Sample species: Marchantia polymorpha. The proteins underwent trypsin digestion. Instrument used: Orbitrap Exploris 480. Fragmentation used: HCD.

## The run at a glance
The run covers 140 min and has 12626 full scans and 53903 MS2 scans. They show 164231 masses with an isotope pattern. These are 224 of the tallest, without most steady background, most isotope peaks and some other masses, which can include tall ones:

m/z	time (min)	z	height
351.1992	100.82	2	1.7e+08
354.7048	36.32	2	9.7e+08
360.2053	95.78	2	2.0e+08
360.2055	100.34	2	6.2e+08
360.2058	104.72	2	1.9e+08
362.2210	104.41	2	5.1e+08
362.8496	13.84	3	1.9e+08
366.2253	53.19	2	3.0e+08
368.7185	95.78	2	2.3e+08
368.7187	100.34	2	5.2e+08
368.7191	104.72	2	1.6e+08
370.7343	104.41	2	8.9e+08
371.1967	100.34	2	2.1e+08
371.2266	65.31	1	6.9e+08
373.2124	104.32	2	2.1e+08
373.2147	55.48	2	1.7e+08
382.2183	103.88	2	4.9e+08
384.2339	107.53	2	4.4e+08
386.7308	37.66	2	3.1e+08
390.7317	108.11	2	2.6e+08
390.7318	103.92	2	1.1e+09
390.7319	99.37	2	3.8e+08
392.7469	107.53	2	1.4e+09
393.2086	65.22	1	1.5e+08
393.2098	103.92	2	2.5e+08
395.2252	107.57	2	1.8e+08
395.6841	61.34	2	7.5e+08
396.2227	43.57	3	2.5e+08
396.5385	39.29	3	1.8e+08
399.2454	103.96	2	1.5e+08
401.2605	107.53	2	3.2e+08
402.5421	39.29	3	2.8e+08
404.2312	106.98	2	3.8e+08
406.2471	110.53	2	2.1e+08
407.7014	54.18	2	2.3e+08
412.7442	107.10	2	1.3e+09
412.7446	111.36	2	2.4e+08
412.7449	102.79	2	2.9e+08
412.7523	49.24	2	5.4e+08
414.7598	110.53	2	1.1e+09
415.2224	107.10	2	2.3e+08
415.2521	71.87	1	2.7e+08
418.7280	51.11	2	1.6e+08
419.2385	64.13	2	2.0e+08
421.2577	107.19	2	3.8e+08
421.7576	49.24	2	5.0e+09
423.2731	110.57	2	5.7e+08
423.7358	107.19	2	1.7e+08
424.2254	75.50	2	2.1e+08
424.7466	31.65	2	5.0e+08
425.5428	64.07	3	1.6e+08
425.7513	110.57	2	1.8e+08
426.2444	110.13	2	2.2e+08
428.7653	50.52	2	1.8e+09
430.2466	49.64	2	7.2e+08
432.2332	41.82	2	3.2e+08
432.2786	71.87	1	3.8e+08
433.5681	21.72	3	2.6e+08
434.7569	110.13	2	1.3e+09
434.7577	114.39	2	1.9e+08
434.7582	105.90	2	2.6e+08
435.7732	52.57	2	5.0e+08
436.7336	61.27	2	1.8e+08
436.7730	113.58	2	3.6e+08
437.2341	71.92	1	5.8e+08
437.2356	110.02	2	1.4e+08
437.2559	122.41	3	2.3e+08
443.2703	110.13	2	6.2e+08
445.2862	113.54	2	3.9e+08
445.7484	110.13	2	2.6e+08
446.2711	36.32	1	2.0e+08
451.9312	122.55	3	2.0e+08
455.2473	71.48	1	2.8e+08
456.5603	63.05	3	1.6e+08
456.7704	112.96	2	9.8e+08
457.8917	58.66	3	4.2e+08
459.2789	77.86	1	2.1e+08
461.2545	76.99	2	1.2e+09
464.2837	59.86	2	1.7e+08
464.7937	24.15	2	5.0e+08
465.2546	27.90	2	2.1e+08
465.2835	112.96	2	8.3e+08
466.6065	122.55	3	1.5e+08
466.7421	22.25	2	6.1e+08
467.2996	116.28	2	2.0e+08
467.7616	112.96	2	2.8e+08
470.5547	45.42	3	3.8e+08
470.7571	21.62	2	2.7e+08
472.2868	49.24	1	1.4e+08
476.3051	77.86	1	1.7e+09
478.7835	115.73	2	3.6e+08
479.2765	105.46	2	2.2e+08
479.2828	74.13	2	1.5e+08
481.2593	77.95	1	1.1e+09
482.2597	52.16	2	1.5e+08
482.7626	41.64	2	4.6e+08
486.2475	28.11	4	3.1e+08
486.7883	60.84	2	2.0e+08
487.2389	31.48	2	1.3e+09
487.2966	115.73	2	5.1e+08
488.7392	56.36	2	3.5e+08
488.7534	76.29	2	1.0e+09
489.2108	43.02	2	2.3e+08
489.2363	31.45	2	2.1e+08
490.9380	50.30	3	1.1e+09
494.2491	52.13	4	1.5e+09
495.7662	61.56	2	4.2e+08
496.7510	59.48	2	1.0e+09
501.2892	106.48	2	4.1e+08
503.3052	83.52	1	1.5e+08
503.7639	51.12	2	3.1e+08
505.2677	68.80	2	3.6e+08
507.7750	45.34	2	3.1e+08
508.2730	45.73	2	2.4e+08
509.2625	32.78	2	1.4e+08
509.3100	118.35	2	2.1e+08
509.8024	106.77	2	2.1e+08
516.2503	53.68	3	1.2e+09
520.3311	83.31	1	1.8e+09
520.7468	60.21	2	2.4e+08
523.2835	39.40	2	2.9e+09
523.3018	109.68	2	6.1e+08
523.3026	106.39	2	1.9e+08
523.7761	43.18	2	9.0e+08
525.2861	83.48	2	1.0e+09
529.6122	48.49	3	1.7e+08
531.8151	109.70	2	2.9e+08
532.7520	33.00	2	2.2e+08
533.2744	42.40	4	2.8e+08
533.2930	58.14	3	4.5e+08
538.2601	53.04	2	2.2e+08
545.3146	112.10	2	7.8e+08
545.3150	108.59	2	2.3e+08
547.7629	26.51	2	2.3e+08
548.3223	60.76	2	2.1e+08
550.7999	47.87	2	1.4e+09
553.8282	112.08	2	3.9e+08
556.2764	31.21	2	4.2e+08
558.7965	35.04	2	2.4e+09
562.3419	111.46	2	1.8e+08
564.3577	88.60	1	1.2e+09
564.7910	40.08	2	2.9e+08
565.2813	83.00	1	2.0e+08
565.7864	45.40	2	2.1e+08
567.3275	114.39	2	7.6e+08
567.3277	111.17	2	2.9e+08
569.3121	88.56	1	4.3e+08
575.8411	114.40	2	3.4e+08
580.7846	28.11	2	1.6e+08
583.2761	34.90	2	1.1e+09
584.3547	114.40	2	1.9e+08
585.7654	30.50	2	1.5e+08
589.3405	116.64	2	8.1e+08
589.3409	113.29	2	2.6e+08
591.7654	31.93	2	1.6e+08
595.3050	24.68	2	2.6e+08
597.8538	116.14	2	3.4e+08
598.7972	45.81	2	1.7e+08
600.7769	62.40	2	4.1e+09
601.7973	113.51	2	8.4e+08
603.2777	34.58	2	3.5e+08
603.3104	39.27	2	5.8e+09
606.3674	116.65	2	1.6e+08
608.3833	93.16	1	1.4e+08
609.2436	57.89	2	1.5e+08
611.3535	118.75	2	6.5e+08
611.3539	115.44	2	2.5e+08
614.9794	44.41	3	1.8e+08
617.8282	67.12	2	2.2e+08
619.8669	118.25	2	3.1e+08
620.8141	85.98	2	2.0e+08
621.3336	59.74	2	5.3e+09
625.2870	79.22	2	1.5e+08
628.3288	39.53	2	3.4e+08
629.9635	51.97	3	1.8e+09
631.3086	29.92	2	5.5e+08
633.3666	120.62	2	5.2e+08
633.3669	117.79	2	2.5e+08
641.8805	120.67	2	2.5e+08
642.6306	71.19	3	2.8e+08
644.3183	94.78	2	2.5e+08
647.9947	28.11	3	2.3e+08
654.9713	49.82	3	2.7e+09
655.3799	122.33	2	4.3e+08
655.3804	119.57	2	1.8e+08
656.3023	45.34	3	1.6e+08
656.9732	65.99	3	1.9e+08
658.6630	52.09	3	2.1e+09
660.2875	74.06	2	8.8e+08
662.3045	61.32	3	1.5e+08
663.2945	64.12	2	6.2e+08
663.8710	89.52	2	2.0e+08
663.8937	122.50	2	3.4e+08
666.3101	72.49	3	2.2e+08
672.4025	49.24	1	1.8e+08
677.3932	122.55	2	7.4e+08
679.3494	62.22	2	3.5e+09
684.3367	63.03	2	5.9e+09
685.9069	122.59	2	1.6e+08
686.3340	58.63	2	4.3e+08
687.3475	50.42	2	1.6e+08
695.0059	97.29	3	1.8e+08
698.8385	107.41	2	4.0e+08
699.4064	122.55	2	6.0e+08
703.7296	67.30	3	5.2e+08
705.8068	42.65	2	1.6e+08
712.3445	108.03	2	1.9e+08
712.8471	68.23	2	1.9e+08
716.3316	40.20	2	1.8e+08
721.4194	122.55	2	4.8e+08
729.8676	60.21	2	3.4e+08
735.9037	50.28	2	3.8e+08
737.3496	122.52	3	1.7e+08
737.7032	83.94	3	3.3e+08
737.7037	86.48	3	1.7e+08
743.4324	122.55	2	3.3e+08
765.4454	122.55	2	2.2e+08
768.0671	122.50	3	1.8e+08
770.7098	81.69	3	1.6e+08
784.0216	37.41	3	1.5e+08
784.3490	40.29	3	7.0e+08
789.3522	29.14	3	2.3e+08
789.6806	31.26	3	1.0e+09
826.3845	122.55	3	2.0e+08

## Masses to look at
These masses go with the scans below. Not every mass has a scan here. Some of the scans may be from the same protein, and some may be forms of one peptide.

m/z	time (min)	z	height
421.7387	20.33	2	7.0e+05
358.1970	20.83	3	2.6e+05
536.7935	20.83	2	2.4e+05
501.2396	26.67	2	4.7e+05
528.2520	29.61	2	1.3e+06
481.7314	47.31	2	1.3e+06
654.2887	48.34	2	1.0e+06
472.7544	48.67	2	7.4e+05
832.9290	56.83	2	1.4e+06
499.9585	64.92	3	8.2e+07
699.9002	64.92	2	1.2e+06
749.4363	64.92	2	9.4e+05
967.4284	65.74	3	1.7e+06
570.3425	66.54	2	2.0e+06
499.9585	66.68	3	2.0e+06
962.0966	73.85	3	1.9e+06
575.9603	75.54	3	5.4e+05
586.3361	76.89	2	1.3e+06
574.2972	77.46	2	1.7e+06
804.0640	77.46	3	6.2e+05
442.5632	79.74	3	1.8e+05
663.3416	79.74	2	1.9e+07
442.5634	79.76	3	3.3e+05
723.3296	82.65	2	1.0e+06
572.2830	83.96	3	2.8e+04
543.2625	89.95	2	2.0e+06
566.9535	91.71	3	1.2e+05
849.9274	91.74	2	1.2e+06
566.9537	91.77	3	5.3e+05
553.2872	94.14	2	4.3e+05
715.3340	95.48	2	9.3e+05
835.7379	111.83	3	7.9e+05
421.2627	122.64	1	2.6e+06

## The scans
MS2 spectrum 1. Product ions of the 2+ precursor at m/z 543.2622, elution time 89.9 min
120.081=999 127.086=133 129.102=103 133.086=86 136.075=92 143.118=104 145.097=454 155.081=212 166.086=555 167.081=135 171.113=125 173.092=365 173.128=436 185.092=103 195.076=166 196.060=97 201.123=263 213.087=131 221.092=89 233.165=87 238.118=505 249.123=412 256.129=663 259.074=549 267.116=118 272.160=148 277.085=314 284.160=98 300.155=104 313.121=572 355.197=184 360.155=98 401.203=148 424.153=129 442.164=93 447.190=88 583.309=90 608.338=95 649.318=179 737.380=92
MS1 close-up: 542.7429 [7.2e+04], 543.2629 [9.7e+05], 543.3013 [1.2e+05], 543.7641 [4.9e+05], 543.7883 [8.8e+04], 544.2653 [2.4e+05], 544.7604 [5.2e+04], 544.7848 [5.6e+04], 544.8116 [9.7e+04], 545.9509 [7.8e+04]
Candidates:
- ATTVTGLEM[+15.9949]F (prob. 75%)
Source protein: Elongation factor Tu (AXG93_1052s1180, A0A176VVX8), if the peptide is right
Assigned peaks: 120.08 [immonium F], 143.12 [internal-GL-CO], 145.10 [a2], 155.08 [b2-H2O], 166.09 [y1], 171.11 [internal-GL], 173.09 [b2], 173.13 [internal-TV-CO], 201.12 [internal-TV], 249.12 [y2-CH4SO], 256.13 [b3-H2O], 259.07 [internal-EM[+15.9949]-H2O], 272.16 [internal-TGL], 277.09 [internal-EM[+15.9949]], 300.16 [internal-GLE], 313.12 [y2], 355.20 [b4-H2O], 401.20 [internal-TGLE], 424.15 [y3-H2O], 442.16 [y3], 447.19 [internal-GLEM[+15.9949]], 649.32 [y6-CH4SO]

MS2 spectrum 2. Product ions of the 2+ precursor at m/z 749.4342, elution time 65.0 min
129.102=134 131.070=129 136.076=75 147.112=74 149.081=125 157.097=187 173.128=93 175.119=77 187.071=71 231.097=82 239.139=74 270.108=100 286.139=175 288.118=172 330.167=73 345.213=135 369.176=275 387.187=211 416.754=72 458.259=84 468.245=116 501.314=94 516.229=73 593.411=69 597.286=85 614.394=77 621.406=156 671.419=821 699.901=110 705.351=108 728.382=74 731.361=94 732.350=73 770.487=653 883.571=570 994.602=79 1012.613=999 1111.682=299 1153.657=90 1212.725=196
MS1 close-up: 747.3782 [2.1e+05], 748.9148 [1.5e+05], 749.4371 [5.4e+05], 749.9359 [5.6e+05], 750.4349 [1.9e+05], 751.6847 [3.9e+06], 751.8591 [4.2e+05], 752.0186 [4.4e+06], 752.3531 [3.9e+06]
Candidates:
- VGETVELVGLRPTK (prob. 99%)
Source protein: Elongation factor Tu (AXG93_1052s1180, A0A176VVX8)
Assigned peaks: 129.10 [a2], 147.11 [y1], 157.10 [b2], 187.07 [internal-GE], 231.10 [internal-ET], 270.11 [internal-GET-H2O], 286.14 [b3], 288.12 [internal-GET], 330.17 [internal-ETV], 345.21 [y3], 369.18 [b4-H2O], 387.19 [b4], 468.25 [b5-H2O], 501.31 [y4], 597.29 [b6-H2O], 614.39 [y5], 671.42 [y6], 699.90 [y13^2+], 728.38 [b7], 770.49 [y7], 883.57 [y8], 994.60 [y9-H2O], 1012.61 [y9], 1111.68 [y10], 1153.66 [b11], 1212.73 [y11]

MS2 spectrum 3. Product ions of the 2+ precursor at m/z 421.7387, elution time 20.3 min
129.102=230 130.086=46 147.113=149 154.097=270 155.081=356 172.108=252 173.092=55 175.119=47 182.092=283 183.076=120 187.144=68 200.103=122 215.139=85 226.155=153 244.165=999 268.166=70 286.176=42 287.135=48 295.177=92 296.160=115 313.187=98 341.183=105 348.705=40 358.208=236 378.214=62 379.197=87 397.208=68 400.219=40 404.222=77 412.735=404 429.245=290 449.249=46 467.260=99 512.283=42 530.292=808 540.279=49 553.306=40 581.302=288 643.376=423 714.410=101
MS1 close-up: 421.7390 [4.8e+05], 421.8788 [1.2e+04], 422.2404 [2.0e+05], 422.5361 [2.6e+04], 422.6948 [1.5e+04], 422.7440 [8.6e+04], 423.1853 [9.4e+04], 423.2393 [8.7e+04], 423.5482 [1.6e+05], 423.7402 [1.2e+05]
Candidates:
- QALTANPK (prob. 99%)
Source protein: Elongation factor Tu (AXG93_1052s1180, A0A176VVX8)
Assigned peaks: 129.10 [y1-H2O], 130.09 [y1-NH3], 147.11 [y1], 155.08 [internal-TA-H2O], 172.11 [a2], 173.09 [internal-TA], 182.09 [b2-H2O], 183.08 [b2-NH3], 187.14 [internal-LT-CO], 200.10 [b2], 215.14 [internal-LT], 226.16 [y2-H2O], 244.17 [y2], 268.17 [internal-ALT-H2O], 286.18 [internal-ALT], 287.14 [internal-TAN], 295.18 [b3-H2O], 296.16 [b3-NH3], 313.19 [b3], 341.18 [y3-NH3], 348.71 [y7-H2O^2+], 358.21 [y3], 397.21 [b4-NH3], 400.22 [internal-LTAN], 412.74 [parent-H2O^2+], 429.25 [y4], 467.26 [b5-H2O], 512.28 [y5-H2O], 530.29 [y5], 581.30 [b6-H2O], 643.38 [y6], 714.41 [y7]

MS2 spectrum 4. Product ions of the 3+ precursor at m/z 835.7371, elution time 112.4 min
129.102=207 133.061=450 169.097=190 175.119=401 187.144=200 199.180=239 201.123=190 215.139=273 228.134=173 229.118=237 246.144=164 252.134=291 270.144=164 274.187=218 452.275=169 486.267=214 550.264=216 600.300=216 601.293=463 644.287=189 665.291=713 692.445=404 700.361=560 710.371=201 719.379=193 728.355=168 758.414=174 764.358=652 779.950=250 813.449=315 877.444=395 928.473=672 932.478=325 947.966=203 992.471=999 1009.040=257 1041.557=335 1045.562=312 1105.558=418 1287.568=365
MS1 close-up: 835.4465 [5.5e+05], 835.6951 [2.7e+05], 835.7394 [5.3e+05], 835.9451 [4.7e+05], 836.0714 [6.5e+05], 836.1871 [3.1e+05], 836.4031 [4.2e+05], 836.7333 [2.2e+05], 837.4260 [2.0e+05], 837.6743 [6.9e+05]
Candidates:
- LNKEDQVDDTELLDLVDM[+15.9949]EVR (prob. 99%)
Source protein: Elongation factor Tu (AXG93_1052s1180, A0A176VVX8)
Assigned peaks: 175.12 [y1], 201.12 [internal-LD-CO], 228.13 [b2], 229.12 [internal-LD], 274.19 [y2], 486.27 [y4-CH4SO], 550.26 [y4], 600.30 [b5], 601.29 [y5-CH4SO], 644.29 [b11^2+], 665.29 [y5], 700.36 [a6], 728.36 [b6], 764.36 [y6], 813.45 [y7-CH4SO], 877.44 [y7], 928.47 [y8-CH4SO], 992.47 [y8], 1041.56 [y9-CH4SO], 1105.56 [y9], 1287.57 [b11]

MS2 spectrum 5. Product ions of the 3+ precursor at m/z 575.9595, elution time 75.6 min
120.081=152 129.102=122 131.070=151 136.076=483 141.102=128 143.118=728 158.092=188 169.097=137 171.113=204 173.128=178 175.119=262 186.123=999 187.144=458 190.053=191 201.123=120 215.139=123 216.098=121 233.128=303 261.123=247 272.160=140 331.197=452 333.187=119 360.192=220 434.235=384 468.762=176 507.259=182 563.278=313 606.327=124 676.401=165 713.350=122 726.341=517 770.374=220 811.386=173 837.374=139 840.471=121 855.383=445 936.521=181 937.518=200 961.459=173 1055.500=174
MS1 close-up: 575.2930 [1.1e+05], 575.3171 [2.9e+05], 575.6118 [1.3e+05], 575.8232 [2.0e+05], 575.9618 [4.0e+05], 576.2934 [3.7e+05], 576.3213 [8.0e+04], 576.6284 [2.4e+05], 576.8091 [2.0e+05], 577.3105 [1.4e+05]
Candidates:
- GITINTATVEYETSAR (prob. 99%)
Source protein: Elongation factor Tu (AXG93_1052s1180, A0A176VVX8)
Assigned peaks: 136.08 [immonium Y], 143.12 [a2], 158.09 [y1-NH3], 171.11 [b2], 173.13 [internal-TV-CO], 175.12 [y1], 187.14 [internal-IT-CO], 201.12 [internal-TV], 215.14 [internal-IT], 216.10 [internal-NT], 272.16 [b3], 333.19 [y3], 434.24 [y4], 563.28 [y5], 726.34 [y6], 837.37 [y7-H2O], 855.38 [y7], 1055.50 [y9]

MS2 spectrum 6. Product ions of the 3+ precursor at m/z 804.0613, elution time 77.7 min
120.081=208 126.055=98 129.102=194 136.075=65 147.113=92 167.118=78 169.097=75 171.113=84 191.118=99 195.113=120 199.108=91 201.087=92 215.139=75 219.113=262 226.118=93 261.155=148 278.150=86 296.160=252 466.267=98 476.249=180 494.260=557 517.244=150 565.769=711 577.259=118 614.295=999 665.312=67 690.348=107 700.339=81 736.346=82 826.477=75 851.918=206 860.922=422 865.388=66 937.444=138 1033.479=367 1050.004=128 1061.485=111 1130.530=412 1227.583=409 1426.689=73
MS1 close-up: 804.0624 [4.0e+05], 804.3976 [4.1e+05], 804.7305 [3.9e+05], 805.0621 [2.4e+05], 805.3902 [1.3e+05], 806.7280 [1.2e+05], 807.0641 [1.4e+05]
Candidates:
- FAITDAAPPTPTPPPAEATSSENK (prob. 90%)
Source protein: SEC7 domain-containing protein (AXG93_2637s1050, A0A176VEI4)
Assigned peaks: 120.08 [immonium F], 129.10 [y1-H2O], 147.11 [y1], 167.12 [internal-PP-CO], 169.10 [internal-AP], 171.11 [internal-PT-CO], 191.12 [a2], 195.11 [internal-PP], 199.11 [internal-PT], 201.09 [internal-AE], 215.14 [internal-IT], 219.11 [b2], 261.16 [y2], 278.15 [internal-PPT-H2O], 296.16 [internal-PPT], 494.26 [internal-PPTPT], 517.24 [y10^2+], 565.77 [y11^2+], 614.30 [y12^2+], 665.31 [y6], 690.35 [b7], 736.35 [y7], 851.92 [y17-H2O^2+], 860.92 [y17^2+], 865.39 [y8], 1033.48 [y10], 1130.53 [y11], 1227.58 [y12]

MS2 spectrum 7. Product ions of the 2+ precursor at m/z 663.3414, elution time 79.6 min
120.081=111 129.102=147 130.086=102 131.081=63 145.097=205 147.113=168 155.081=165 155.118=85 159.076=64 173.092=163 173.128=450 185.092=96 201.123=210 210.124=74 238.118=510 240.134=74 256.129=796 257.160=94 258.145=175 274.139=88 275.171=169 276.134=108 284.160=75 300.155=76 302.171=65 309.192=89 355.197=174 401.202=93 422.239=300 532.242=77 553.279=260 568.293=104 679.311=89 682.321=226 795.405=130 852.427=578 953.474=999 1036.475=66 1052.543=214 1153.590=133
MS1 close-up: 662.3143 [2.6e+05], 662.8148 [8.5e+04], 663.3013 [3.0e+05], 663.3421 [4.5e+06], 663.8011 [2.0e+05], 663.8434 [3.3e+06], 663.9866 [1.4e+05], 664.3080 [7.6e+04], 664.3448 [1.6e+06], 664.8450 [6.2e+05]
Candidates:
- ATTVTGLEMFQK (prob. 99%)
Source protein: Elongation factor Tu (AXG93_1052s1180, A0A176VVX8)
Assigned peaks: 120.08 [immonium F], 129.10 [y1-H2O], 130.09 [y1-NH3], 131.08 [internal-TG-CO], 145.10 [a2], 147.11 [y1], 155.08 [b2-H2O], 159.08 [internal-TG], 173.09 [b2], 173.13 [internal-TV-CO], 201.12 [internal-TV], 256.13 [b3-H2O], 257.16 [y2-H2O], 258.15 [y2-NH3], 274.14 [b3], 275.17 [y2], 276.13 [internal-FQ], 284.16 [internal-TTV-H2O], 300.16 [internal-GLE], 302.17 [internal-TTV], 355.20 [b4-H2O], 401.20 [internal-TGLE], 422.24 [y3], 553.28 [y4], 568.29 [y10-H2O^2+], 682.32 [y5], 795.41 [y6], 852.43 [y7], 953.47 [y8], 1052.54 [y9], 1153.59 [y10]

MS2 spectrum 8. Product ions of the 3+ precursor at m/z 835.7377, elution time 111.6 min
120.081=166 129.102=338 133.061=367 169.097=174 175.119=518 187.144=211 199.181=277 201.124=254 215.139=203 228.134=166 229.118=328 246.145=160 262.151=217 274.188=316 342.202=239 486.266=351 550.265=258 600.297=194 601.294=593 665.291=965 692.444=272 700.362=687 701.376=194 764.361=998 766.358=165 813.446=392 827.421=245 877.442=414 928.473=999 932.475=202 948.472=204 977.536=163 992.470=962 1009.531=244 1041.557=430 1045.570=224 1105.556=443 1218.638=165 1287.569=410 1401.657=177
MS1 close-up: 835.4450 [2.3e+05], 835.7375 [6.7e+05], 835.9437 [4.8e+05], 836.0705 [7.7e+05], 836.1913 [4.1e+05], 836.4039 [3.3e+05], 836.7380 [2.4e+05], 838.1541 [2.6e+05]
Same precursor as scan 4. Shared peaks include scan 4's y1, y2, y4, y5, y6, y7, y8 and y9.
Candidates:
- LNKEDQVDDTELLDLVDM[+15.9949]EVR (prob. 99%)
Source protein: Elongation factor Tu (AXG93_1052s1180, A0A176VVX8)
Assigned peaks: 175.12 [y1], 201.12 [internal-LD-CO], 228.13 [b2], 229.12 [internal-LD], 274.19 [y2], 342.20 [internal-LLD], 486.27 [y4-CH4SO], 550.27 [y4], 600.30 [b5], 601.29 [y5-CH4SO], 665.29 [y5], 700.36 [y6-CH4SO], 764.36 [y6], 813.45 [y7-CH4SO], 827.42 [b7], 877.44 [y7], 928.47 [y8-CH4SO], 992.47 [y8], 1041.56 [y9-CH4SO], 1105.56 [y9], 1218.64 [y10], 1287.57 [b11]

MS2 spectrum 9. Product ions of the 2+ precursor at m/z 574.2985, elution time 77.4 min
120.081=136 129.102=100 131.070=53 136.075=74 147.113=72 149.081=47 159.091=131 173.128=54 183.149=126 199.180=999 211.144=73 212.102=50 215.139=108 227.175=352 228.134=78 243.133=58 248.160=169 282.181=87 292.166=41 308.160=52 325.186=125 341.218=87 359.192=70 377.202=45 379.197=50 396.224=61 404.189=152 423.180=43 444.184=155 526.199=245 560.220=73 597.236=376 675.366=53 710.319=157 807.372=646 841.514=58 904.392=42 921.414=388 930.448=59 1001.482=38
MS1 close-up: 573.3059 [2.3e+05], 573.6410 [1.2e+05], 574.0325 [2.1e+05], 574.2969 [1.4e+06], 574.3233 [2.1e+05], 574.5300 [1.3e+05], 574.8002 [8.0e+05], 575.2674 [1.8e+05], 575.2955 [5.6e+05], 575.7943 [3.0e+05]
Candidates:
- LINPIAC[+45.9877]ETK (prob. 90%)
Source protein: Elongation factor Tu (AXG93_1052s1180, A0A176VVX8)
Assigned peaks: 129.10 [y1-H2O], 147.11 [y1], 183.15 [internal-PI-CO], 199.18 [a2], 211.14 [internal-PI], 212.10 [internal-NP], 227.18 [b2], 228.13 [internal-IN], 248.16 [y2], 282.18 [internal-PIA], 325.19 [internal-INP], 341.22 [b3], 359.19 [y3-H2O], 377.20 [y3], 396.22 [internal-NPIA], 404.19 [y7^2+], 526.20 [y4], 560.22 [internal-PIAC[+45.9877]E], 597.24 [y5], 710.32 [y6], 807.37 [y7], 904.39 [y8-NH3], 921.41 [y8], 1001.48 [b9]

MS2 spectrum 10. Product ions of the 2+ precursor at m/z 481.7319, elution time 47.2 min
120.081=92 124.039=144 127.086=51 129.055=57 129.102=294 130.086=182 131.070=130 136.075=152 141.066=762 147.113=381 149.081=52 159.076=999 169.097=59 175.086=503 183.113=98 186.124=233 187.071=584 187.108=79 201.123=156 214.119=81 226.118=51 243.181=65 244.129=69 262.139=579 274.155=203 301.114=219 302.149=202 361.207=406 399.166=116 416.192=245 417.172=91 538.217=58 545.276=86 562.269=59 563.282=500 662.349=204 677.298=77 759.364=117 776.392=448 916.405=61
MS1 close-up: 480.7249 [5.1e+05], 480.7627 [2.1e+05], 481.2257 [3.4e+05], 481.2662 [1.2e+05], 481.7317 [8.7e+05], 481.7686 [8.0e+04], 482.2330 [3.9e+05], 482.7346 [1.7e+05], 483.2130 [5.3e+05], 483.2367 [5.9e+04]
Candidates:
- GENVW[+15.9949]VDK (prob. 90%)
Source protein: Elongation factor Tu (AXG93_1052s1180, A0A176VVX8)
Assigned peaks: 129.10 [y1-H2O], 130.09 [y1-NH3], 147.11 [y1], 159.08 [a2], 186.12 [internal-NV-CO], 187.07 [b2], 214.12 [internal-NV], 244.13 [y2-H2O], 262.14 [y2], 274.16 [internal-VW[+15.9949]-CO], 301.11 [b3], 302.15 [internal-VW[+15.9949]], 361.21 [y3], 416.19 [internal-NVW[+15.9949]], 545.28 [y4-H2O], 563.28 [y4], 662.35 [y5], 759.36 [y6-NH3], 776.39 [y6]

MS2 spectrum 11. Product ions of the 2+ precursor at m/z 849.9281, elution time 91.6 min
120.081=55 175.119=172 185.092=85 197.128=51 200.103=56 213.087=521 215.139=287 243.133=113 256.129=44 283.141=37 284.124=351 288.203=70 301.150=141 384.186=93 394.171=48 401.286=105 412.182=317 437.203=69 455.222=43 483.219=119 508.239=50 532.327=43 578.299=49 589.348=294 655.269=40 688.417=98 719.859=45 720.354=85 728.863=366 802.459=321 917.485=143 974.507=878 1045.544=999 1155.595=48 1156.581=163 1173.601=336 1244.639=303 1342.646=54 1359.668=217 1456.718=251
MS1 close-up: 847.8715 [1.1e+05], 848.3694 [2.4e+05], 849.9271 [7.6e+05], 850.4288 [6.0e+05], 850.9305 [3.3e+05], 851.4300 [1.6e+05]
Candidates:
- ELPDAQAGDNVGMLLR (prob. 99%)
Source protein: Elongation factor Tu (AXG93_1052s1180, A0A176VVX8)
Assigned peaks: 175.12 [y1], 185.09 [internal-PD-CO], 200.10 [internal-AQ], 213.09 [internal-PD], 215.14 [a2], 243.13 [b2], 284.12 [internal-PDA], 288.20 [y2], 401.29 [y3], 412.18 [internal-PDAQ], 437.20 [b4-H2O], 483.22 [internal-PDAQA], 508.24 [b5-H2O], 532.33 [y4], 578.30 [y11-H2O^2+], 589.35 [y5], 688.42 [y6], 719.86 [y14-H2O^2+], 720.35 [y14-NH3^2+], 728.86 [y14^2+], 802.46 [y7], 917.49 [y8], 974.51 [y9], 1045.54 [y10], 1155.60 [y11-H2O], 1156.58 [y11-NH3], 1173.60 [y11], 1244.64 [y12], 1342.65 [y13-NH3], 1359.67 [y13], 1456.72 [y14]

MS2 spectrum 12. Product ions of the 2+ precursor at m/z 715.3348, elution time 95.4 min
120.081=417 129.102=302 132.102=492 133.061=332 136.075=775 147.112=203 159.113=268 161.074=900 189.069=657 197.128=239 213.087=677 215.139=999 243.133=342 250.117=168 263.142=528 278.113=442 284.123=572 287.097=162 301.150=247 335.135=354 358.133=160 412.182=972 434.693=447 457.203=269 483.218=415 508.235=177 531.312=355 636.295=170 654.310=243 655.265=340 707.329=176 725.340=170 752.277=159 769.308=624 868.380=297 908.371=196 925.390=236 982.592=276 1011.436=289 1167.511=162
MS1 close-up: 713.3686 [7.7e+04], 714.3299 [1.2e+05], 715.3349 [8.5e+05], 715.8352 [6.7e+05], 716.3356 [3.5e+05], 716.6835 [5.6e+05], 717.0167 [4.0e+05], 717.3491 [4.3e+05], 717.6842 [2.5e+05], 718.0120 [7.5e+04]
Compared with scan 11, the neutral mass is about 269.19 Da lighter. Shared peaks include that scan's b2. Shifted by that mass: that scan's y3 to 132.10 (y1 here), y4 to 263.14 (y2 here).
Candidates:
- ELPDAQAGDNVGML (prob. 90%)
Source protein: Elongation factor Tu (AXG93_1052s1180, A0A176VVX8)
Assigned peaks: 132.10 [y1], 215.14 [a2], 243.13 [b2], 263.14 [y2], 284.12 [internal-PDA], 287.10 [internal-GDN], 358.13 [internal-AGDN], 412.18 [internal-PDAQ], 483.22 [internal-PDAQA], 508.24 [b5-H2O], 636.30 [b6-H2O], 654.31 [b6], 707.33 [b7-H2O], 725.34 [b7], 1011.44 [b10]

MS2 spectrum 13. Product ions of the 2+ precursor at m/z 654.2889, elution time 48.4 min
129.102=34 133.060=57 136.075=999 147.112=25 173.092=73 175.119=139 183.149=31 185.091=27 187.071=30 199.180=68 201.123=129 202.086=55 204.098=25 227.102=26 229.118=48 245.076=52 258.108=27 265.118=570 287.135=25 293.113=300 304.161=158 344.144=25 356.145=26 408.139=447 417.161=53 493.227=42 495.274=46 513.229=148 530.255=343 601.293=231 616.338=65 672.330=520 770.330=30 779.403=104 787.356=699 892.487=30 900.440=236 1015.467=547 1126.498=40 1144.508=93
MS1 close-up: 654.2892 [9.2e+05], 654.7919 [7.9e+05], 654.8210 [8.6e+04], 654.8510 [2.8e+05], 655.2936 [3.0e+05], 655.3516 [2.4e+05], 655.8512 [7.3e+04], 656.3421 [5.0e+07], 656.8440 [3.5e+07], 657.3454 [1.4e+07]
Candidates:
- YEDIDAAPEER (prob. 99%)
Source protein: Elongation factor Tu (AXG93_1052s1180, A0A176VVX8)
Assigned peaks: 136.08 [immonium Y], 175.12 [y1], 187.07 [internal-DA], 201.12 [internal-DI-CO], 227.10 [internal-PE], 229.12 [internal-DI], 245.08 [internal-ED], 258.11 [internal-DAA], 265.12 [a2], 287.14 [y2-NH3], 293.11 [b2], 304.16 [y2], 344.14 [internal-DID], 356.15 [internal-PEE], 408.14 [b3], 513.23 [y4-NH3], 530.26 [y4], 601.29 [y5], 672.33 [y6], 770.33 [y7-NH3], 787.36 [y7], 900.44 [y8], 1015.47 [y9], 1126.50 [y10-H2O], 1144.51 [y10]

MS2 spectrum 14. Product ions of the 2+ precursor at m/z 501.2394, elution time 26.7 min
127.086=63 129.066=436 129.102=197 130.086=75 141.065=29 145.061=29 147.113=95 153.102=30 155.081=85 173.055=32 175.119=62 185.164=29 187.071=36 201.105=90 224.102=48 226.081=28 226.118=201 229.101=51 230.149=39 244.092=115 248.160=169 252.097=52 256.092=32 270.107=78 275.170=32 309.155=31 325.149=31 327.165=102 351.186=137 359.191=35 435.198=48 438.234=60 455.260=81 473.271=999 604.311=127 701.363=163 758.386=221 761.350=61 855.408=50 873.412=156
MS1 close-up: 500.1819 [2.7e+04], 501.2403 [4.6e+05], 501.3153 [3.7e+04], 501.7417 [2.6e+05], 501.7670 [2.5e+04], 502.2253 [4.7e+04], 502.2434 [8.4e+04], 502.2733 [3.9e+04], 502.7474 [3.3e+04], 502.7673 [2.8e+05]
Candidates:
- GADGPMPQTK (prob. 99%)
Source protein: Elongation factor Tu (AXG93_1052s1180, A0A176VVX8)
Assigned peaks: 127.09 [internal-GP-CO], 129.07 [b2], 129.10 [y1-H2O], 130.09 [y1-NH3], 145.06 [internal-DG-CO], 147.11 [y1], 155.08 [internal-GP], 173.06 [internal-DG], 187.07 [internal-AD], 201.11 [internal-PM-CO], 226.08 [b3-H2O], 226.12 [internal-PQ], 229.10 [internal-PM], 230.15 [y2-H2O], 244.09 [b3], 248.16 [y2], 270.11 [internal-DGP], 309.16 [internal-PQT-H2O], 327.17 [internal-PQT], 351.19 [y6^2+], 359.19 [y3-NH3], 455.26 [y4-H2O], 473.27 [y4], 604.31 [y5], 701.36 [y6], 758.39 [y7], 855.41 [y8-H2O], 873.41 [y8]

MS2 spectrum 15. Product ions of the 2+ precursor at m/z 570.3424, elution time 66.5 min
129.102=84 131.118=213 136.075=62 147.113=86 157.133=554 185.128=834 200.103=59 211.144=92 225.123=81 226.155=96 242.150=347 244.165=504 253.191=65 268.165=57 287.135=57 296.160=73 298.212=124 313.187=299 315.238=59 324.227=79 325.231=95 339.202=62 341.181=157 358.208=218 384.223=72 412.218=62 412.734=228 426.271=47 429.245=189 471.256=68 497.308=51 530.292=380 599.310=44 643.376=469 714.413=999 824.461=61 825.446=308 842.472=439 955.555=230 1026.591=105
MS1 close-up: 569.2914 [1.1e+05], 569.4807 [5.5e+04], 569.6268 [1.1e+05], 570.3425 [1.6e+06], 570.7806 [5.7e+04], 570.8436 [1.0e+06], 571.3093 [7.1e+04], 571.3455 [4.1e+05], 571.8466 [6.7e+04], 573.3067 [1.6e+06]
Against scan 3, the neutral mass is about 297.21 Da heavier. The peaks in common include scan 3's y1, y2, y3, y4, y5, y6 and y7. Shifted by that mass: scan 3's b2 to 497.31 (b5 here).
Candidates:
- LALQALTANPK (prob. 99%)
Source protein: Elongation factor Tu (AXG93_1052s1180, A0A176VVX8)
Assigned peaks: 129.10 [y1-H2O], 147.11 [y1], 157.13 [a2], 185.13 [b2], 200.10 [internal-QA], 226.16 [y2-H2O], 242.15 [internal-LQ], 244.17 [y2], 287.14 [internal-TAN], 298.21 [b3], 313.19 [y6-H2O^2+], 341.18 [y3-NH3], 358.21 [y3], 384.22 [internal-ALQA], 412.22 [y4-NH3], 412.73 [y8-H2O^2+], 426.27 [b4], 429.25 [y4], 497.31 [b5], 530.29 [y5], 643.38 [y6], 714.41 [y7], 824.46 [y8-H2O], 825.45 [y8-NH3], 842.47 [y8], 955.56 [y9], 1026.59 [y10]

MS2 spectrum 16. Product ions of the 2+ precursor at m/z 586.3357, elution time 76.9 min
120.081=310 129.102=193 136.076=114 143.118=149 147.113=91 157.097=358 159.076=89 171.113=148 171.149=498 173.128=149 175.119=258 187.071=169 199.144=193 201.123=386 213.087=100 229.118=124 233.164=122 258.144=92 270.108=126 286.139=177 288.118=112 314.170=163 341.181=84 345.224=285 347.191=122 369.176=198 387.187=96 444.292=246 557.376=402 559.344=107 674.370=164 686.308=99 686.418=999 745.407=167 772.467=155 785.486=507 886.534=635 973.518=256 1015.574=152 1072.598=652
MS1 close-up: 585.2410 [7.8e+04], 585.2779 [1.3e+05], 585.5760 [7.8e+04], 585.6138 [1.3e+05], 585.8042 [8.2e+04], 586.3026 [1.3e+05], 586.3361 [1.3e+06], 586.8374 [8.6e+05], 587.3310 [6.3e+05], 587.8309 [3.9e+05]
Against scan 2, this peptide measures about 326.20 Da lighter. Recurring here: scan 2's b2, b3 and b4. Moved by the same mass: scan 2's y4 to 175.12 (y1 here), y6 to 345.22 (y3 here), y7 to 444.29 (y4 here), y8 to 557.38 (y5 here), y9 to 686.42 (y6 here).
Candidates:
- VGETVELVGLR (prob. 99%)
Source protein: Elongation factor Tu (AXG93_1052s1180, A0A176VVX8)
Assigned peaks: 129.10 [a2], 143.12 [internal-GL-CO], 157.10 [b2], 159.08 [internal-GE-CO], 171.11 [internal-GL], 173.13 [internal-TV-CO], 175.12 [y1], 187.07 [internal-GE], 201.12 [internal-TV], 229.12 [internal-VE], 258.14 [a3], 270.11 [internal-GET-H2O], 286.14 [b3], 288.12 [internal-GET], 345.22 [y3], 369.18 [b4-H2O], 387.19 [b4], 444.29 [y4], 557.38 [y5], 686.42 [y6], 785.49 [y7], 886.53 [y8], 1015.57 [y9], 1072.60 [y10]

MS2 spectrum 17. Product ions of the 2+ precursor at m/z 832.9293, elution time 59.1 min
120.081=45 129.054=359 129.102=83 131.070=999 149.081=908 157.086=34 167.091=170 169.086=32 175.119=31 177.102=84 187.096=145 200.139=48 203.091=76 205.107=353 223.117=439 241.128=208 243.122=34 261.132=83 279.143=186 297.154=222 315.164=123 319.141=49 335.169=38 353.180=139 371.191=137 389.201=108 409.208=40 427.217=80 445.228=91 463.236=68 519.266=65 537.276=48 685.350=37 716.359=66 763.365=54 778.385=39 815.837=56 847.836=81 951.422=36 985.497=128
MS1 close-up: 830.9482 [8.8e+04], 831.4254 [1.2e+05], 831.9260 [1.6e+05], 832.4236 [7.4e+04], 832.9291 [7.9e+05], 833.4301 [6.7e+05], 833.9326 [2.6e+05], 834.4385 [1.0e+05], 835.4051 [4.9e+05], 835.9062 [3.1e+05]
Candidates: none found

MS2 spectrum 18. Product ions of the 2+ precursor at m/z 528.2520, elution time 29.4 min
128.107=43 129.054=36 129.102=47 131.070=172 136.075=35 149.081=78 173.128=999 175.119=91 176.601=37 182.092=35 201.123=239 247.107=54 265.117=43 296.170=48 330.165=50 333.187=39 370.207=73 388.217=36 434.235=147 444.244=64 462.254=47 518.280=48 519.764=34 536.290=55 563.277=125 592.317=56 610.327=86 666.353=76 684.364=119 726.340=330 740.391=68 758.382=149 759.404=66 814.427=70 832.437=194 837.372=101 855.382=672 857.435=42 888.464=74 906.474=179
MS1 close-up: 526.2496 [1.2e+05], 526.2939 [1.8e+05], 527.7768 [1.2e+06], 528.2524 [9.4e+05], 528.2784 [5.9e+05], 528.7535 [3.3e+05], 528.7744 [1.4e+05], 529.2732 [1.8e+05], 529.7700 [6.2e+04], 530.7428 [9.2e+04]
Relative to scan 5, this peptide measures about 670.37 Da lighter. Shared peaks include that scan's y1, y3, y4, y5, y6 and y7.
Candidates:
- TVEYETSAR (prob. 99%)
Source protein: Elongation factor Tu (AXG93_1052s1180, A0A176VVX8)
Assigned peaks: 136.08 [immonium Y], 173.13 [a2], 175.12 [y1], 201.12 [b2], 330.17 [b3], 333.19 [y3], 434.24 [y4], 563.28 [y5], 726.34 [y6], 837.37 [y7-H2O], 855.38 [y7]

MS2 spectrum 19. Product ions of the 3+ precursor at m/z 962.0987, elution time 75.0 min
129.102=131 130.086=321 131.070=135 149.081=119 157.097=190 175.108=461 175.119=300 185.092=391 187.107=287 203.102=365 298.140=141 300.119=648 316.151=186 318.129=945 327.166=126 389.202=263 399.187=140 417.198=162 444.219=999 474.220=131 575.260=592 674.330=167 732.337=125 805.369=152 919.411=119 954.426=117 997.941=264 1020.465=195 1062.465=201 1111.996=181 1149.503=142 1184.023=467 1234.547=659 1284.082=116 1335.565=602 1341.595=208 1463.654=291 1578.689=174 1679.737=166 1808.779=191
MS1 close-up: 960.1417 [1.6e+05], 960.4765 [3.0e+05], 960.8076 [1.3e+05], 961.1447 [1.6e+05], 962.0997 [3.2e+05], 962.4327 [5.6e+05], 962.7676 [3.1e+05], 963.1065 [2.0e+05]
Candidates:
- TTDVTGSVESVETDKGEETNMVMPGDR (prob. 99%)
Source protein: Elongation factor Tu (AXG93_1052s1180, A0A176VVX8)
Assigned peaks: 175.11 [a2], 175.12 [y1], 185.09 [b2-H2O], 187.11 [internal-SV], 203.10 [b2], 298.14 [internal-TDV-H2O], 300.12 [b3-H2O], 316.15 [internal-TDV], 318.13 [b3], 389.20 [a4], 399.19 [b4-H2O], 417.20 [b4], 444.22 [y4], 474.22 [internal-ETDK], 575.26 [b6], 674.33 [y6], 732.34 [y13^2+], 805.37 [y7], 919.41 [y8], 954.43 [y17^2+], 997.94 [y18^2+], 1020.47 [y9], 1062.47 [y19^2+], 1112.00 [y20^2+], 1149.50 [y10], 1184.02 [y22^2+], 1234.55 [y23^2+], 1284.08 [y24^2+], 1335.57 [y12], 1341.60 [y25^2+], 1463.65 [y13], 1578.69 [y14], 1679.74 [y15], 1808.78 [y16]

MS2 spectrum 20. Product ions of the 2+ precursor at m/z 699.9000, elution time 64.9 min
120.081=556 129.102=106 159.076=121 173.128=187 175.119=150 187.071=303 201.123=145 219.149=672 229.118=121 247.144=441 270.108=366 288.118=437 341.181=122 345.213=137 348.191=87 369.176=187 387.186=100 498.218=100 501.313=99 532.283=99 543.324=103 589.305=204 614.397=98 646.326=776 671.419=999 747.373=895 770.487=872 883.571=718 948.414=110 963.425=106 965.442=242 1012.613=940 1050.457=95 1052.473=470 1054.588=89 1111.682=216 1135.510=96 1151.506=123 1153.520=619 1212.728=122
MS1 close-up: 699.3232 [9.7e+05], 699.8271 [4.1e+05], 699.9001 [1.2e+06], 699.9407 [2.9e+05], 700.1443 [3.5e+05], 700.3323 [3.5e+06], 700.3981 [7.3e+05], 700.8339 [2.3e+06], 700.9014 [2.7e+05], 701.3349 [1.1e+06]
Relative to scan 2, this peptide measures about 99.07 Da lighter. The two peak together, so the shorter may have broken off the longer in the ion source. Recurring here: that scan's y4, y5, y6, y7, y8, y9, y10 and y11. Shifted by that mass: that scan's b3 to 187.07 (b2 here), b4 to 288.12 (b3 here), b11 to 1054.59 (b10 here).
Candidates:
- GETVELVGLRPTK (prob. 99%)
Source protein: Elongation factor Tu (AXG93_1052s1180, A0A176VVX8)
Assigned peaks: 129.10 [y1-H2O], 159.08 [a2], 173.13 [internal-TV-CO], 187.07 [b2], 201.12 [internal-TV], 229.12 [internal-VE], 270.11 [b3-H2O], 288.12 [b3], 345.21 [y3], 369.18 [b4-H2O], 387.19 [b4], 498.22 [b5-H2O], 501.31 [y4], 614.40 [y5], 671.42 [y6], 770.49 [y7], 883.57 [y8], 1012.61 [y9], 1054.59 [b10], 1111.68 [y10], 1212.73 [y11]

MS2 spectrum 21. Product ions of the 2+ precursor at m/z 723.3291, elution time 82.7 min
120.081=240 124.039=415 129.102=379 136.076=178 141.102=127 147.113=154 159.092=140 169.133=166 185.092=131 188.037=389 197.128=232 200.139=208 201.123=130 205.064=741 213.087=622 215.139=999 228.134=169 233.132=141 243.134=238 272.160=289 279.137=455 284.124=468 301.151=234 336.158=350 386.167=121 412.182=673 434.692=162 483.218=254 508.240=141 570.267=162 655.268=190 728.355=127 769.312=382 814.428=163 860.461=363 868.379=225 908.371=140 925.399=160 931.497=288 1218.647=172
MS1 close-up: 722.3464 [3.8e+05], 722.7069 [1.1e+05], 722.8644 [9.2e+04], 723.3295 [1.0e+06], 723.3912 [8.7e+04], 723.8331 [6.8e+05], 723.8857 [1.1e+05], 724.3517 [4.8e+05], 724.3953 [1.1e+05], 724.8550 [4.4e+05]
Against scan 11, this peptide measures about 253.20 Da lighter. Shared peaks include scan 11's b2. Moved by the same mass: that scan's y4 to 279.14 (y2 here), y5 to 336.16 (y3 here).
Candidates:
- ELPDAQAGDNVGM[+15.9949]L (prob. 60%)
Source protein: Elongation factor Tu (AXG93_1052s1180, A0A176VVX8), if the peptide is right
Assigned peaks: 215.14 [a2], 243.13 [b2], 272.16 [y3-CH4SO], 279.14 [y2], 336.16 [y3], 508.24 [b5-H2O], 728.36 [y8-CH4SO]

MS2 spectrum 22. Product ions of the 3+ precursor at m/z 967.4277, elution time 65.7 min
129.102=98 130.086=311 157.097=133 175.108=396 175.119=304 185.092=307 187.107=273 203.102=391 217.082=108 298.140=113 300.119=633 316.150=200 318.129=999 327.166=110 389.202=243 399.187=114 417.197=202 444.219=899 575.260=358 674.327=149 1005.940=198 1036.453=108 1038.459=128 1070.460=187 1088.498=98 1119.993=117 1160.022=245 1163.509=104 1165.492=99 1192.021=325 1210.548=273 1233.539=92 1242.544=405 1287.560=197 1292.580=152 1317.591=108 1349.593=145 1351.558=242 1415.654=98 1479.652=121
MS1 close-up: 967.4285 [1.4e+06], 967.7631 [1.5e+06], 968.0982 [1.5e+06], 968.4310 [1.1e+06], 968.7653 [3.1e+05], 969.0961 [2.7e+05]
Relative to scan 19, the neutral mass is about 15.99 Da heavier. The peaks in common include scan 19's b2, b3, b4, b6, y1, y4 and y6. Moved by the same mass, divided by the ion's charge: scan 19's y9 to 1036.45, y10 to 1165.49, y12 to 1351.56, y13 to 1479.65, y18^2+ to 1005.94.
Candidates:
- TTDVTGSVESVETDKGEETNM[+15.9949]VMPGDR (prob. 99%)
Source protein: Elongation factor Tu (AXG93_1052s1180, A0A176VVX8)
Assigned peaks: 175.11 [a2], 175.12 [y1], 185.09 [b2-H2O], 187.11 [internal-SV], 203.10 [b2], 217.08 [internal-TD], 298.14 [internal-TDV-H2O], 300.12 [b3-H2O], 316.15 [internal-TDV], 318.13 [b3], 389.20 [a4], 399.19 [b4-H2O], 417.20 [b4], 444.22 [y4], 575.26 [b6], 674.33 [y6], 1005.94 [y18^2+], 1036.45 [y9], 1038.46 [y19-CH4SO^2+], 1070.46 [y19^2+], 1119.99 [y20^2+], 1160.02 [y22-CH4SO^2+], 1163.51 [b22^2+], 1165.49 [y10], 1192.02 [y22^2+], 1210.55 [y23-CH4SO^2+], 1233.54 [y23-H2O^2+], 1242.54 [y23^2+], 1287.56 [y12-CH4SO], 1317.59 [y25-CH4SO^2+], 1349.59 [y25^2+], 1351.56 [y12], 1415.65 [y13-CH4SO], 1479.65 [y13]

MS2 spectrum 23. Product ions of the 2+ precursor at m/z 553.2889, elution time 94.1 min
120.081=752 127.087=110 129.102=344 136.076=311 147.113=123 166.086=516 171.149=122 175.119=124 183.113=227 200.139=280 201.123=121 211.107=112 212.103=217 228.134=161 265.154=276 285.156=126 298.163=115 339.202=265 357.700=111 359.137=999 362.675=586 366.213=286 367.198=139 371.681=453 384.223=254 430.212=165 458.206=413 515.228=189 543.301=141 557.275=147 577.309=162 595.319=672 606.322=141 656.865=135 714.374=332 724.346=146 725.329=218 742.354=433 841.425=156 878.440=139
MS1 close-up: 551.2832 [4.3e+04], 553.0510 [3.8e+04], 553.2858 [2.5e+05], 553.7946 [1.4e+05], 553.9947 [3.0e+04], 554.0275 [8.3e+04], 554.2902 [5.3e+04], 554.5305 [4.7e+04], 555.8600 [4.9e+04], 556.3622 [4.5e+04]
Candidates:
- QVGVPNM[+15.9949]VVF (prob. 99%)
Source protein: Elongation factor Tu (AXG93_1052s1180, A0A176VVX8)
Assigned peaks: 120.08 [immonium F], 166.09 [y1], 200.14 [a2], 211.11 [b2-NH3], 212.10 [internal-PN], 228.13 [b2], 265.15 [y2], 285.16 [b3], 359.14 [internal-PNM[+15.9949]], 366.21 [b4-H2O], 367.20 [b4-NH3], 384.22 [b4], 458.21 [internal-VPNM[+15.9949]], 557.28 [internal-PNM[+15.9949]VV], 577.31 [b6-H2O], 595.32 [b6], 724.35 [b7-H2O], 725.33 [b7-NH3], 742.35 [b7], 841.43 [b8], 878.44 [y8]

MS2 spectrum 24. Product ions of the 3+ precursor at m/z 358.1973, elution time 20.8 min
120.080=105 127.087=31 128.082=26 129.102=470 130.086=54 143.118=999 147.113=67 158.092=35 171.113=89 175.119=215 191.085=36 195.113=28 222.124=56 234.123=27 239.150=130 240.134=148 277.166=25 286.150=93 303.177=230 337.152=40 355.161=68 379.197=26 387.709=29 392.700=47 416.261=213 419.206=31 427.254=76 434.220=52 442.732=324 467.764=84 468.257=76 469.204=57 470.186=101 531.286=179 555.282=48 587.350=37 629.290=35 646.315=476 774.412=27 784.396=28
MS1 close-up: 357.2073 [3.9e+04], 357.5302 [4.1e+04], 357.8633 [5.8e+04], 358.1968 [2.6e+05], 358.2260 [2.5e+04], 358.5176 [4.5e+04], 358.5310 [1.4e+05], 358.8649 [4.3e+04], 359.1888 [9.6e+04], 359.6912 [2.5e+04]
Candidates:
- GIQKDDIQR (prob. 99%)
Source protein: Elongation factor Tu (AXG93_1052s1180, A0A176VVX8)
Assigned peaks: 143.12 [a2], 158.09 [y1-NH3], 171.11 [b2], 175.12 [y1], 286.15 [y2-NH3], 303.18 [y2], 379.20 [y6-NH3^2+], 387.71 [y6^2+], 416.26 [y3], 442.73 [y7-H2O^2+], 531.29 [y4], 629.29 [y5-NH3], 646.32 [y5], 774.41 [y6]

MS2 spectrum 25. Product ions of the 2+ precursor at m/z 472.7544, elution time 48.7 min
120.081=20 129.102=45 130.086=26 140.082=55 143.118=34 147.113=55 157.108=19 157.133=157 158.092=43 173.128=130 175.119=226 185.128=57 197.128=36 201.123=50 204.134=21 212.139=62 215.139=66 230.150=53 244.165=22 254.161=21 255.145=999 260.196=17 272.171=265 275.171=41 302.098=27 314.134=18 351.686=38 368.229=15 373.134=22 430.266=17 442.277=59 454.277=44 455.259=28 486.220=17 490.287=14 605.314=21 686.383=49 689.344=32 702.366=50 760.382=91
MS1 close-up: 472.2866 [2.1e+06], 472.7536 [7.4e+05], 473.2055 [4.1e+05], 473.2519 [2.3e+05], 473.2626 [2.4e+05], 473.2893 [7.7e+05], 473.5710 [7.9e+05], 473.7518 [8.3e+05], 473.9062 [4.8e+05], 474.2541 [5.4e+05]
Candidates:
- ALADDALAGK (prob. 99%)
Source protein: Glutamate decarboxylase (Mp_3g23860, A0AAF6B451)
Assigned peaks: 129.10 [y1-H2O], 130.09 [y1-NH3], 147.11 [y1], 157.13 [a2], 185.13 [b2], 204.13 [y2], 230.15 [y5^2+], 275.17 [y3], 486.22 [b5], 689.34 [y7], 760.38 [y8]

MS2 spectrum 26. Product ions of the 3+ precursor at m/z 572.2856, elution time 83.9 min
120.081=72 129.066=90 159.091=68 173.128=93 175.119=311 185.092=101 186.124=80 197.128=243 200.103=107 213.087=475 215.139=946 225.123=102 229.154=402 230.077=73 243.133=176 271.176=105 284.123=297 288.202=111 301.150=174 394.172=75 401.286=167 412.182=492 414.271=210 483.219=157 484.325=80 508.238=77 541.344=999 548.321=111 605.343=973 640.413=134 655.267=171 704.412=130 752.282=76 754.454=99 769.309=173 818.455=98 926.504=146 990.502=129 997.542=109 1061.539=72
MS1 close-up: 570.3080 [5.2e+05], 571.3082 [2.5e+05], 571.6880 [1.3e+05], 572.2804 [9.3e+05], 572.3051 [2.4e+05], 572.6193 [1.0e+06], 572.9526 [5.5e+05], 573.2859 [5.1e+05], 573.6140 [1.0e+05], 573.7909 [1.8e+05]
Against scan 11, the neutral mass is about 15.99 Da heavier. Recurring here: scan 11's b2, y1, y2 and y3. Shifted by that mass: scan 11's y4 to 548.32, y5 to 605.34, y6 to 704.41, y7 to 818.46, y9 to 990.50.
Candidates:
- ELPDAQAGDNVGM[+15.9949]LLR (prob. 99%)
Source protein: Elongation factor Tu (AXG93_1052s1180, A0A176VVX8)
Assigned peaks: 129.07 [internal-AG], 175.12 [y1], 185.09 [internal-PD-CO], 200.10 [internal-AQ], 213.09 [internal-PD], 215.14 [a2], 225.12 [b2-H2O], 230.08 [internal-DN], 243.13 [b2], 271.18 [y2-NH3], 284.12 [internal-PDA], 288.20 [y2], 401.29 [y3], 412.18 [internal-PDAQ], 483.22 [internal-PDAQA], 484.33 [y4-CH4SO], 508.24 [b5-H2O], 541.34 [y5-CH4SO], 548.32 [y4], 605.34 [y5], 640.41 [y6-CH4SO], 704.41 [y6], 754.45 [y7-CH4SO], 818.46 [y7], 926.50 [y9-CH4SO], 990.50 [y9], 997.54 [y10-CH4SO], 1061.54 [y10]

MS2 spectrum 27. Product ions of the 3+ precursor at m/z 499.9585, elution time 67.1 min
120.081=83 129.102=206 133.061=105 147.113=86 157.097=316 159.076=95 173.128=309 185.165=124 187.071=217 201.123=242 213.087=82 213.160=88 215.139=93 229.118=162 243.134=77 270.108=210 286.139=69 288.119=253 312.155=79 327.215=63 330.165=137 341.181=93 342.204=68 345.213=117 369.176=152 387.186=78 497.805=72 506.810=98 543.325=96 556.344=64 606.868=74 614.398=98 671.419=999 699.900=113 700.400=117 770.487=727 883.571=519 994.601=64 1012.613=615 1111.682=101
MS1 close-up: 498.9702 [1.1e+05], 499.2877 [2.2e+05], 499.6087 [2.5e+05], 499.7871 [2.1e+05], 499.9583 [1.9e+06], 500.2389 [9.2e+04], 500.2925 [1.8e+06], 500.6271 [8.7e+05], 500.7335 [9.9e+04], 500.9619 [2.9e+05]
Same neutral mass as scan 2, at another charge, but 2 min later. Recurring here: that scan's y3, y5, y6, y7, y8, y9, y10 and y13^2+.
Candidates:
- VGETVELVGLRPTK (prob. 99%)
Source protein: Elongation factor Tu (AXG93_1052s1180, A0A176VVX8)
Assigned peaks: 129.10 [a2], 147.11 [y1], 157.10 [b2], 159.08 [internal-GE-CO], 173.13 [internal-TV-CO], 185.17 [internal-LV-CO], 187.07 [internal-GE], 201.12 [internal-TV], 213.16 [internal-LV], 215.14 [internal-EL-CO], 229.12 [internal-VE], 243.13 [internal-EL], 270.11 [internal-GET-H2O], 286.14 [b3], 288.12 [internal-GET], 312.16 [internal-ETV-H2O], 327.22 [internal-GLR], 330.17 [internal-ETV], 342.20 [internal-VEL], 345.21 [y3], 369.18 [b4-H2O], 387.19 [b4], 497.81 [y9-H2O^2+], 506.81 [y9^2+], 556.34 [y10^2+], 606.87 [y11^2+], 614.40 [y5], 671.42 [y6], 699.90 [y13^2+], 700.40 [y13^2+ iso1], 770.49 [y7], 883.57 [y8], 994.60 [y9-H2O], 1012.61 [y9], 1111.68 [y10]

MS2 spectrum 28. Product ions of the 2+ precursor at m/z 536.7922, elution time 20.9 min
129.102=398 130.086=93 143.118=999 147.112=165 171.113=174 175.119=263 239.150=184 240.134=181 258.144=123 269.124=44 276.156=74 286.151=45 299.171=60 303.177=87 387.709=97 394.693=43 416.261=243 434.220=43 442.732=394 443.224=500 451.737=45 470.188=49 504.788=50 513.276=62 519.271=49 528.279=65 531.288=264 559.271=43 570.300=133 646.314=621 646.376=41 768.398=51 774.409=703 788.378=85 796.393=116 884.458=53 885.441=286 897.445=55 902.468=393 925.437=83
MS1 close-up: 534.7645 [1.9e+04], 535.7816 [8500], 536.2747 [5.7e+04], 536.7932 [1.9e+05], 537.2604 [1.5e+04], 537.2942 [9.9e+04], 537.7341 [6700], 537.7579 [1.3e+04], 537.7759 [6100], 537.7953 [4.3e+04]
Same neutral mass as scan 24, at another charge and at about the same time. The peaks in common include scan 24's b2, y1, y2, y3, y4, y5, y6 and y6^2+.
Candidates:
- GIQKDDIQR (prob. 99%)
Source protein: Elongation factor Tu (AXG93_1052s1180, A0A176VVX8)
Assigned peaks: 143.12 [a2], 171.11 [b2], 175.12 [y1], 286.15 [y2-NH3], 299.17 [b3], 303.18 [y2], 387.71 [y6^2+], 416.26 [y3], 442.73 [y7-H2O^2+], 443.22 [y7-NH3^2+], 451.74 [y7^2+], 513.28 [y4-H2O], 528.28 [parent-NH3^2+], 531.29 [y4], 646.31 [y5], 774.41 [y6], 884.46 [y7-H2O], 885.44 [y7-NH3], 902.47 [y7]

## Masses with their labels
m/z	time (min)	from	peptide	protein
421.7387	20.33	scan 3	QALTANPK	Elongation factor Tu (A0A176VVX8)
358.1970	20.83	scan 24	GIQKDDIQR	Elongation factor Tu (A0A176VVX8)
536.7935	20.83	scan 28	GIQKDDIQR	Elongation factor Tu (A0A176VVX8)
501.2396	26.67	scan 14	GADGPMPQTK	Elongation factor Tu (A0A176VVX8)
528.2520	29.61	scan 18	TVEYETSAR	Elongation factor Tu (A0A176VVX8)
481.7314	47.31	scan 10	GENVW[+15.9949]VDK	Elongation factor Tu (A0A176VVX8)
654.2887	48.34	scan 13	YEDIDAAPEER	Elongation factor Tu (A0A176VVX8)
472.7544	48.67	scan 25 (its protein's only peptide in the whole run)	ALADDALAGK	Glutamate decarboxylase (A0AAF6B451) (rests on one peptide)
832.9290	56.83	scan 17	unknown	-
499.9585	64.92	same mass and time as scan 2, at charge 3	VGETVELVGLRPTK	Elongation factor Tu (A0A176VVX8)
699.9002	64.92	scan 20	GETVELVGLRPTK	Elongation factor Tu (A0A176VVX8)
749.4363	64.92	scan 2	VGETVELVGLRPTK	Elongation factor Tu (A0A176VVX8)
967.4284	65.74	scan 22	TTDVTGSVESVETDKGEETNM[+15.9949]VMPGDR	Elongation factor Tu (A0A176VVX8)
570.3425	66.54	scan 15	LALQALTANPK	Elongation factor Tu (A0A176VVX8)
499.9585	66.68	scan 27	VGETVELVGLRPTK	Elongation factor Tu (A0A176VVX8)
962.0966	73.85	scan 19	TTDVTGSVESVETDKGEETNMVMPGDR	Elongation factor Tu (A0A176VVX8)
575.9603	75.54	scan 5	GITINTATVEYETSAR	Elongation factor Tu (A0A176VVX8)
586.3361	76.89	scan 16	VGETVELVGLR	Elongation factor Tu (A0A176VVX8)
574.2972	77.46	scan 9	LINPIAC[+45.9877]ETK	Elongation factor Tu (A0A176VVX8)
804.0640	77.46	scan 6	FAITDAAPPTPTPPPAEATSSENK	SEC7 domain-containing protein (A0A176VEI4)
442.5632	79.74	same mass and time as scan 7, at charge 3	ATTVTGLEMFQK	Elongation factor Tu (A0A176VVX8)
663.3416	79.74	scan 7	ATTVTGLEMFQK	Elongation factor Tu (A0A176VVX8)
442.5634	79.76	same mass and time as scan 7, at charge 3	ATTVTGLEMFQK	Elongation factor Tu (A0A176VVX8)
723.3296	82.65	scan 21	ELPDAQAGDNVGM[+15.9949]L (uncertain)	Elongation factor Tu (A0A176VVX8), if the peptide is right
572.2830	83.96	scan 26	ELPDAQAGDNVGM[+15.9949]LLR	Elongation factor Tu (A0A176VVX8)
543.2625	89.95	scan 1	ATTVTGLEM[+15.9949]F (uncertain)	Elongation factor Tu (A0A176VVX8), if the peptide is right
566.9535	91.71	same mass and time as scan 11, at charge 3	ELPDAQAGDNVGMLLR	Elongation factor Tu (A0A176VVX8)
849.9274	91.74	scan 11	ELPDAQAGDNVGMLLR	Elongation factor Tu (A0A176VVX8)
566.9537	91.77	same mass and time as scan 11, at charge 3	ELPDAQAGDNVGMLLR	Elongation factor Tu (A0A176VVX8)
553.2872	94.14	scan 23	QVGVPNM[+15.9949]VVF	Elongation factor Tu (A0A176VVX8)
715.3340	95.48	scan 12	ELPDAQAGDNVGML	Elongation factor Tu (A0A176VVX8)
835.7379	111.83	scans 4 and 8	LNKEDQVDDTELLDLVDM[+15.9949]EVR	Elongation factor Tu (A0A176VVX8)
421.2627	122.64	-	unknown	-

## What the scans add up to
- Scans 2, 3, 4, 5, 7, 8, 9, 10, 11, 12, 13, 14, 15, 16, 18, 19, 20, 22, 23, 24, 26, 27 and 28: 18 peptides of Elongation factor Tu (AXG93_1052s1180, A0A176VVX8). These scans cover residues 159-169, 172-187, 220-229, 237-267, 289-299, 303-310, 361-411, 457-483 and 490-499 of its 521 residues. Scans 1 and 21 may belong here too.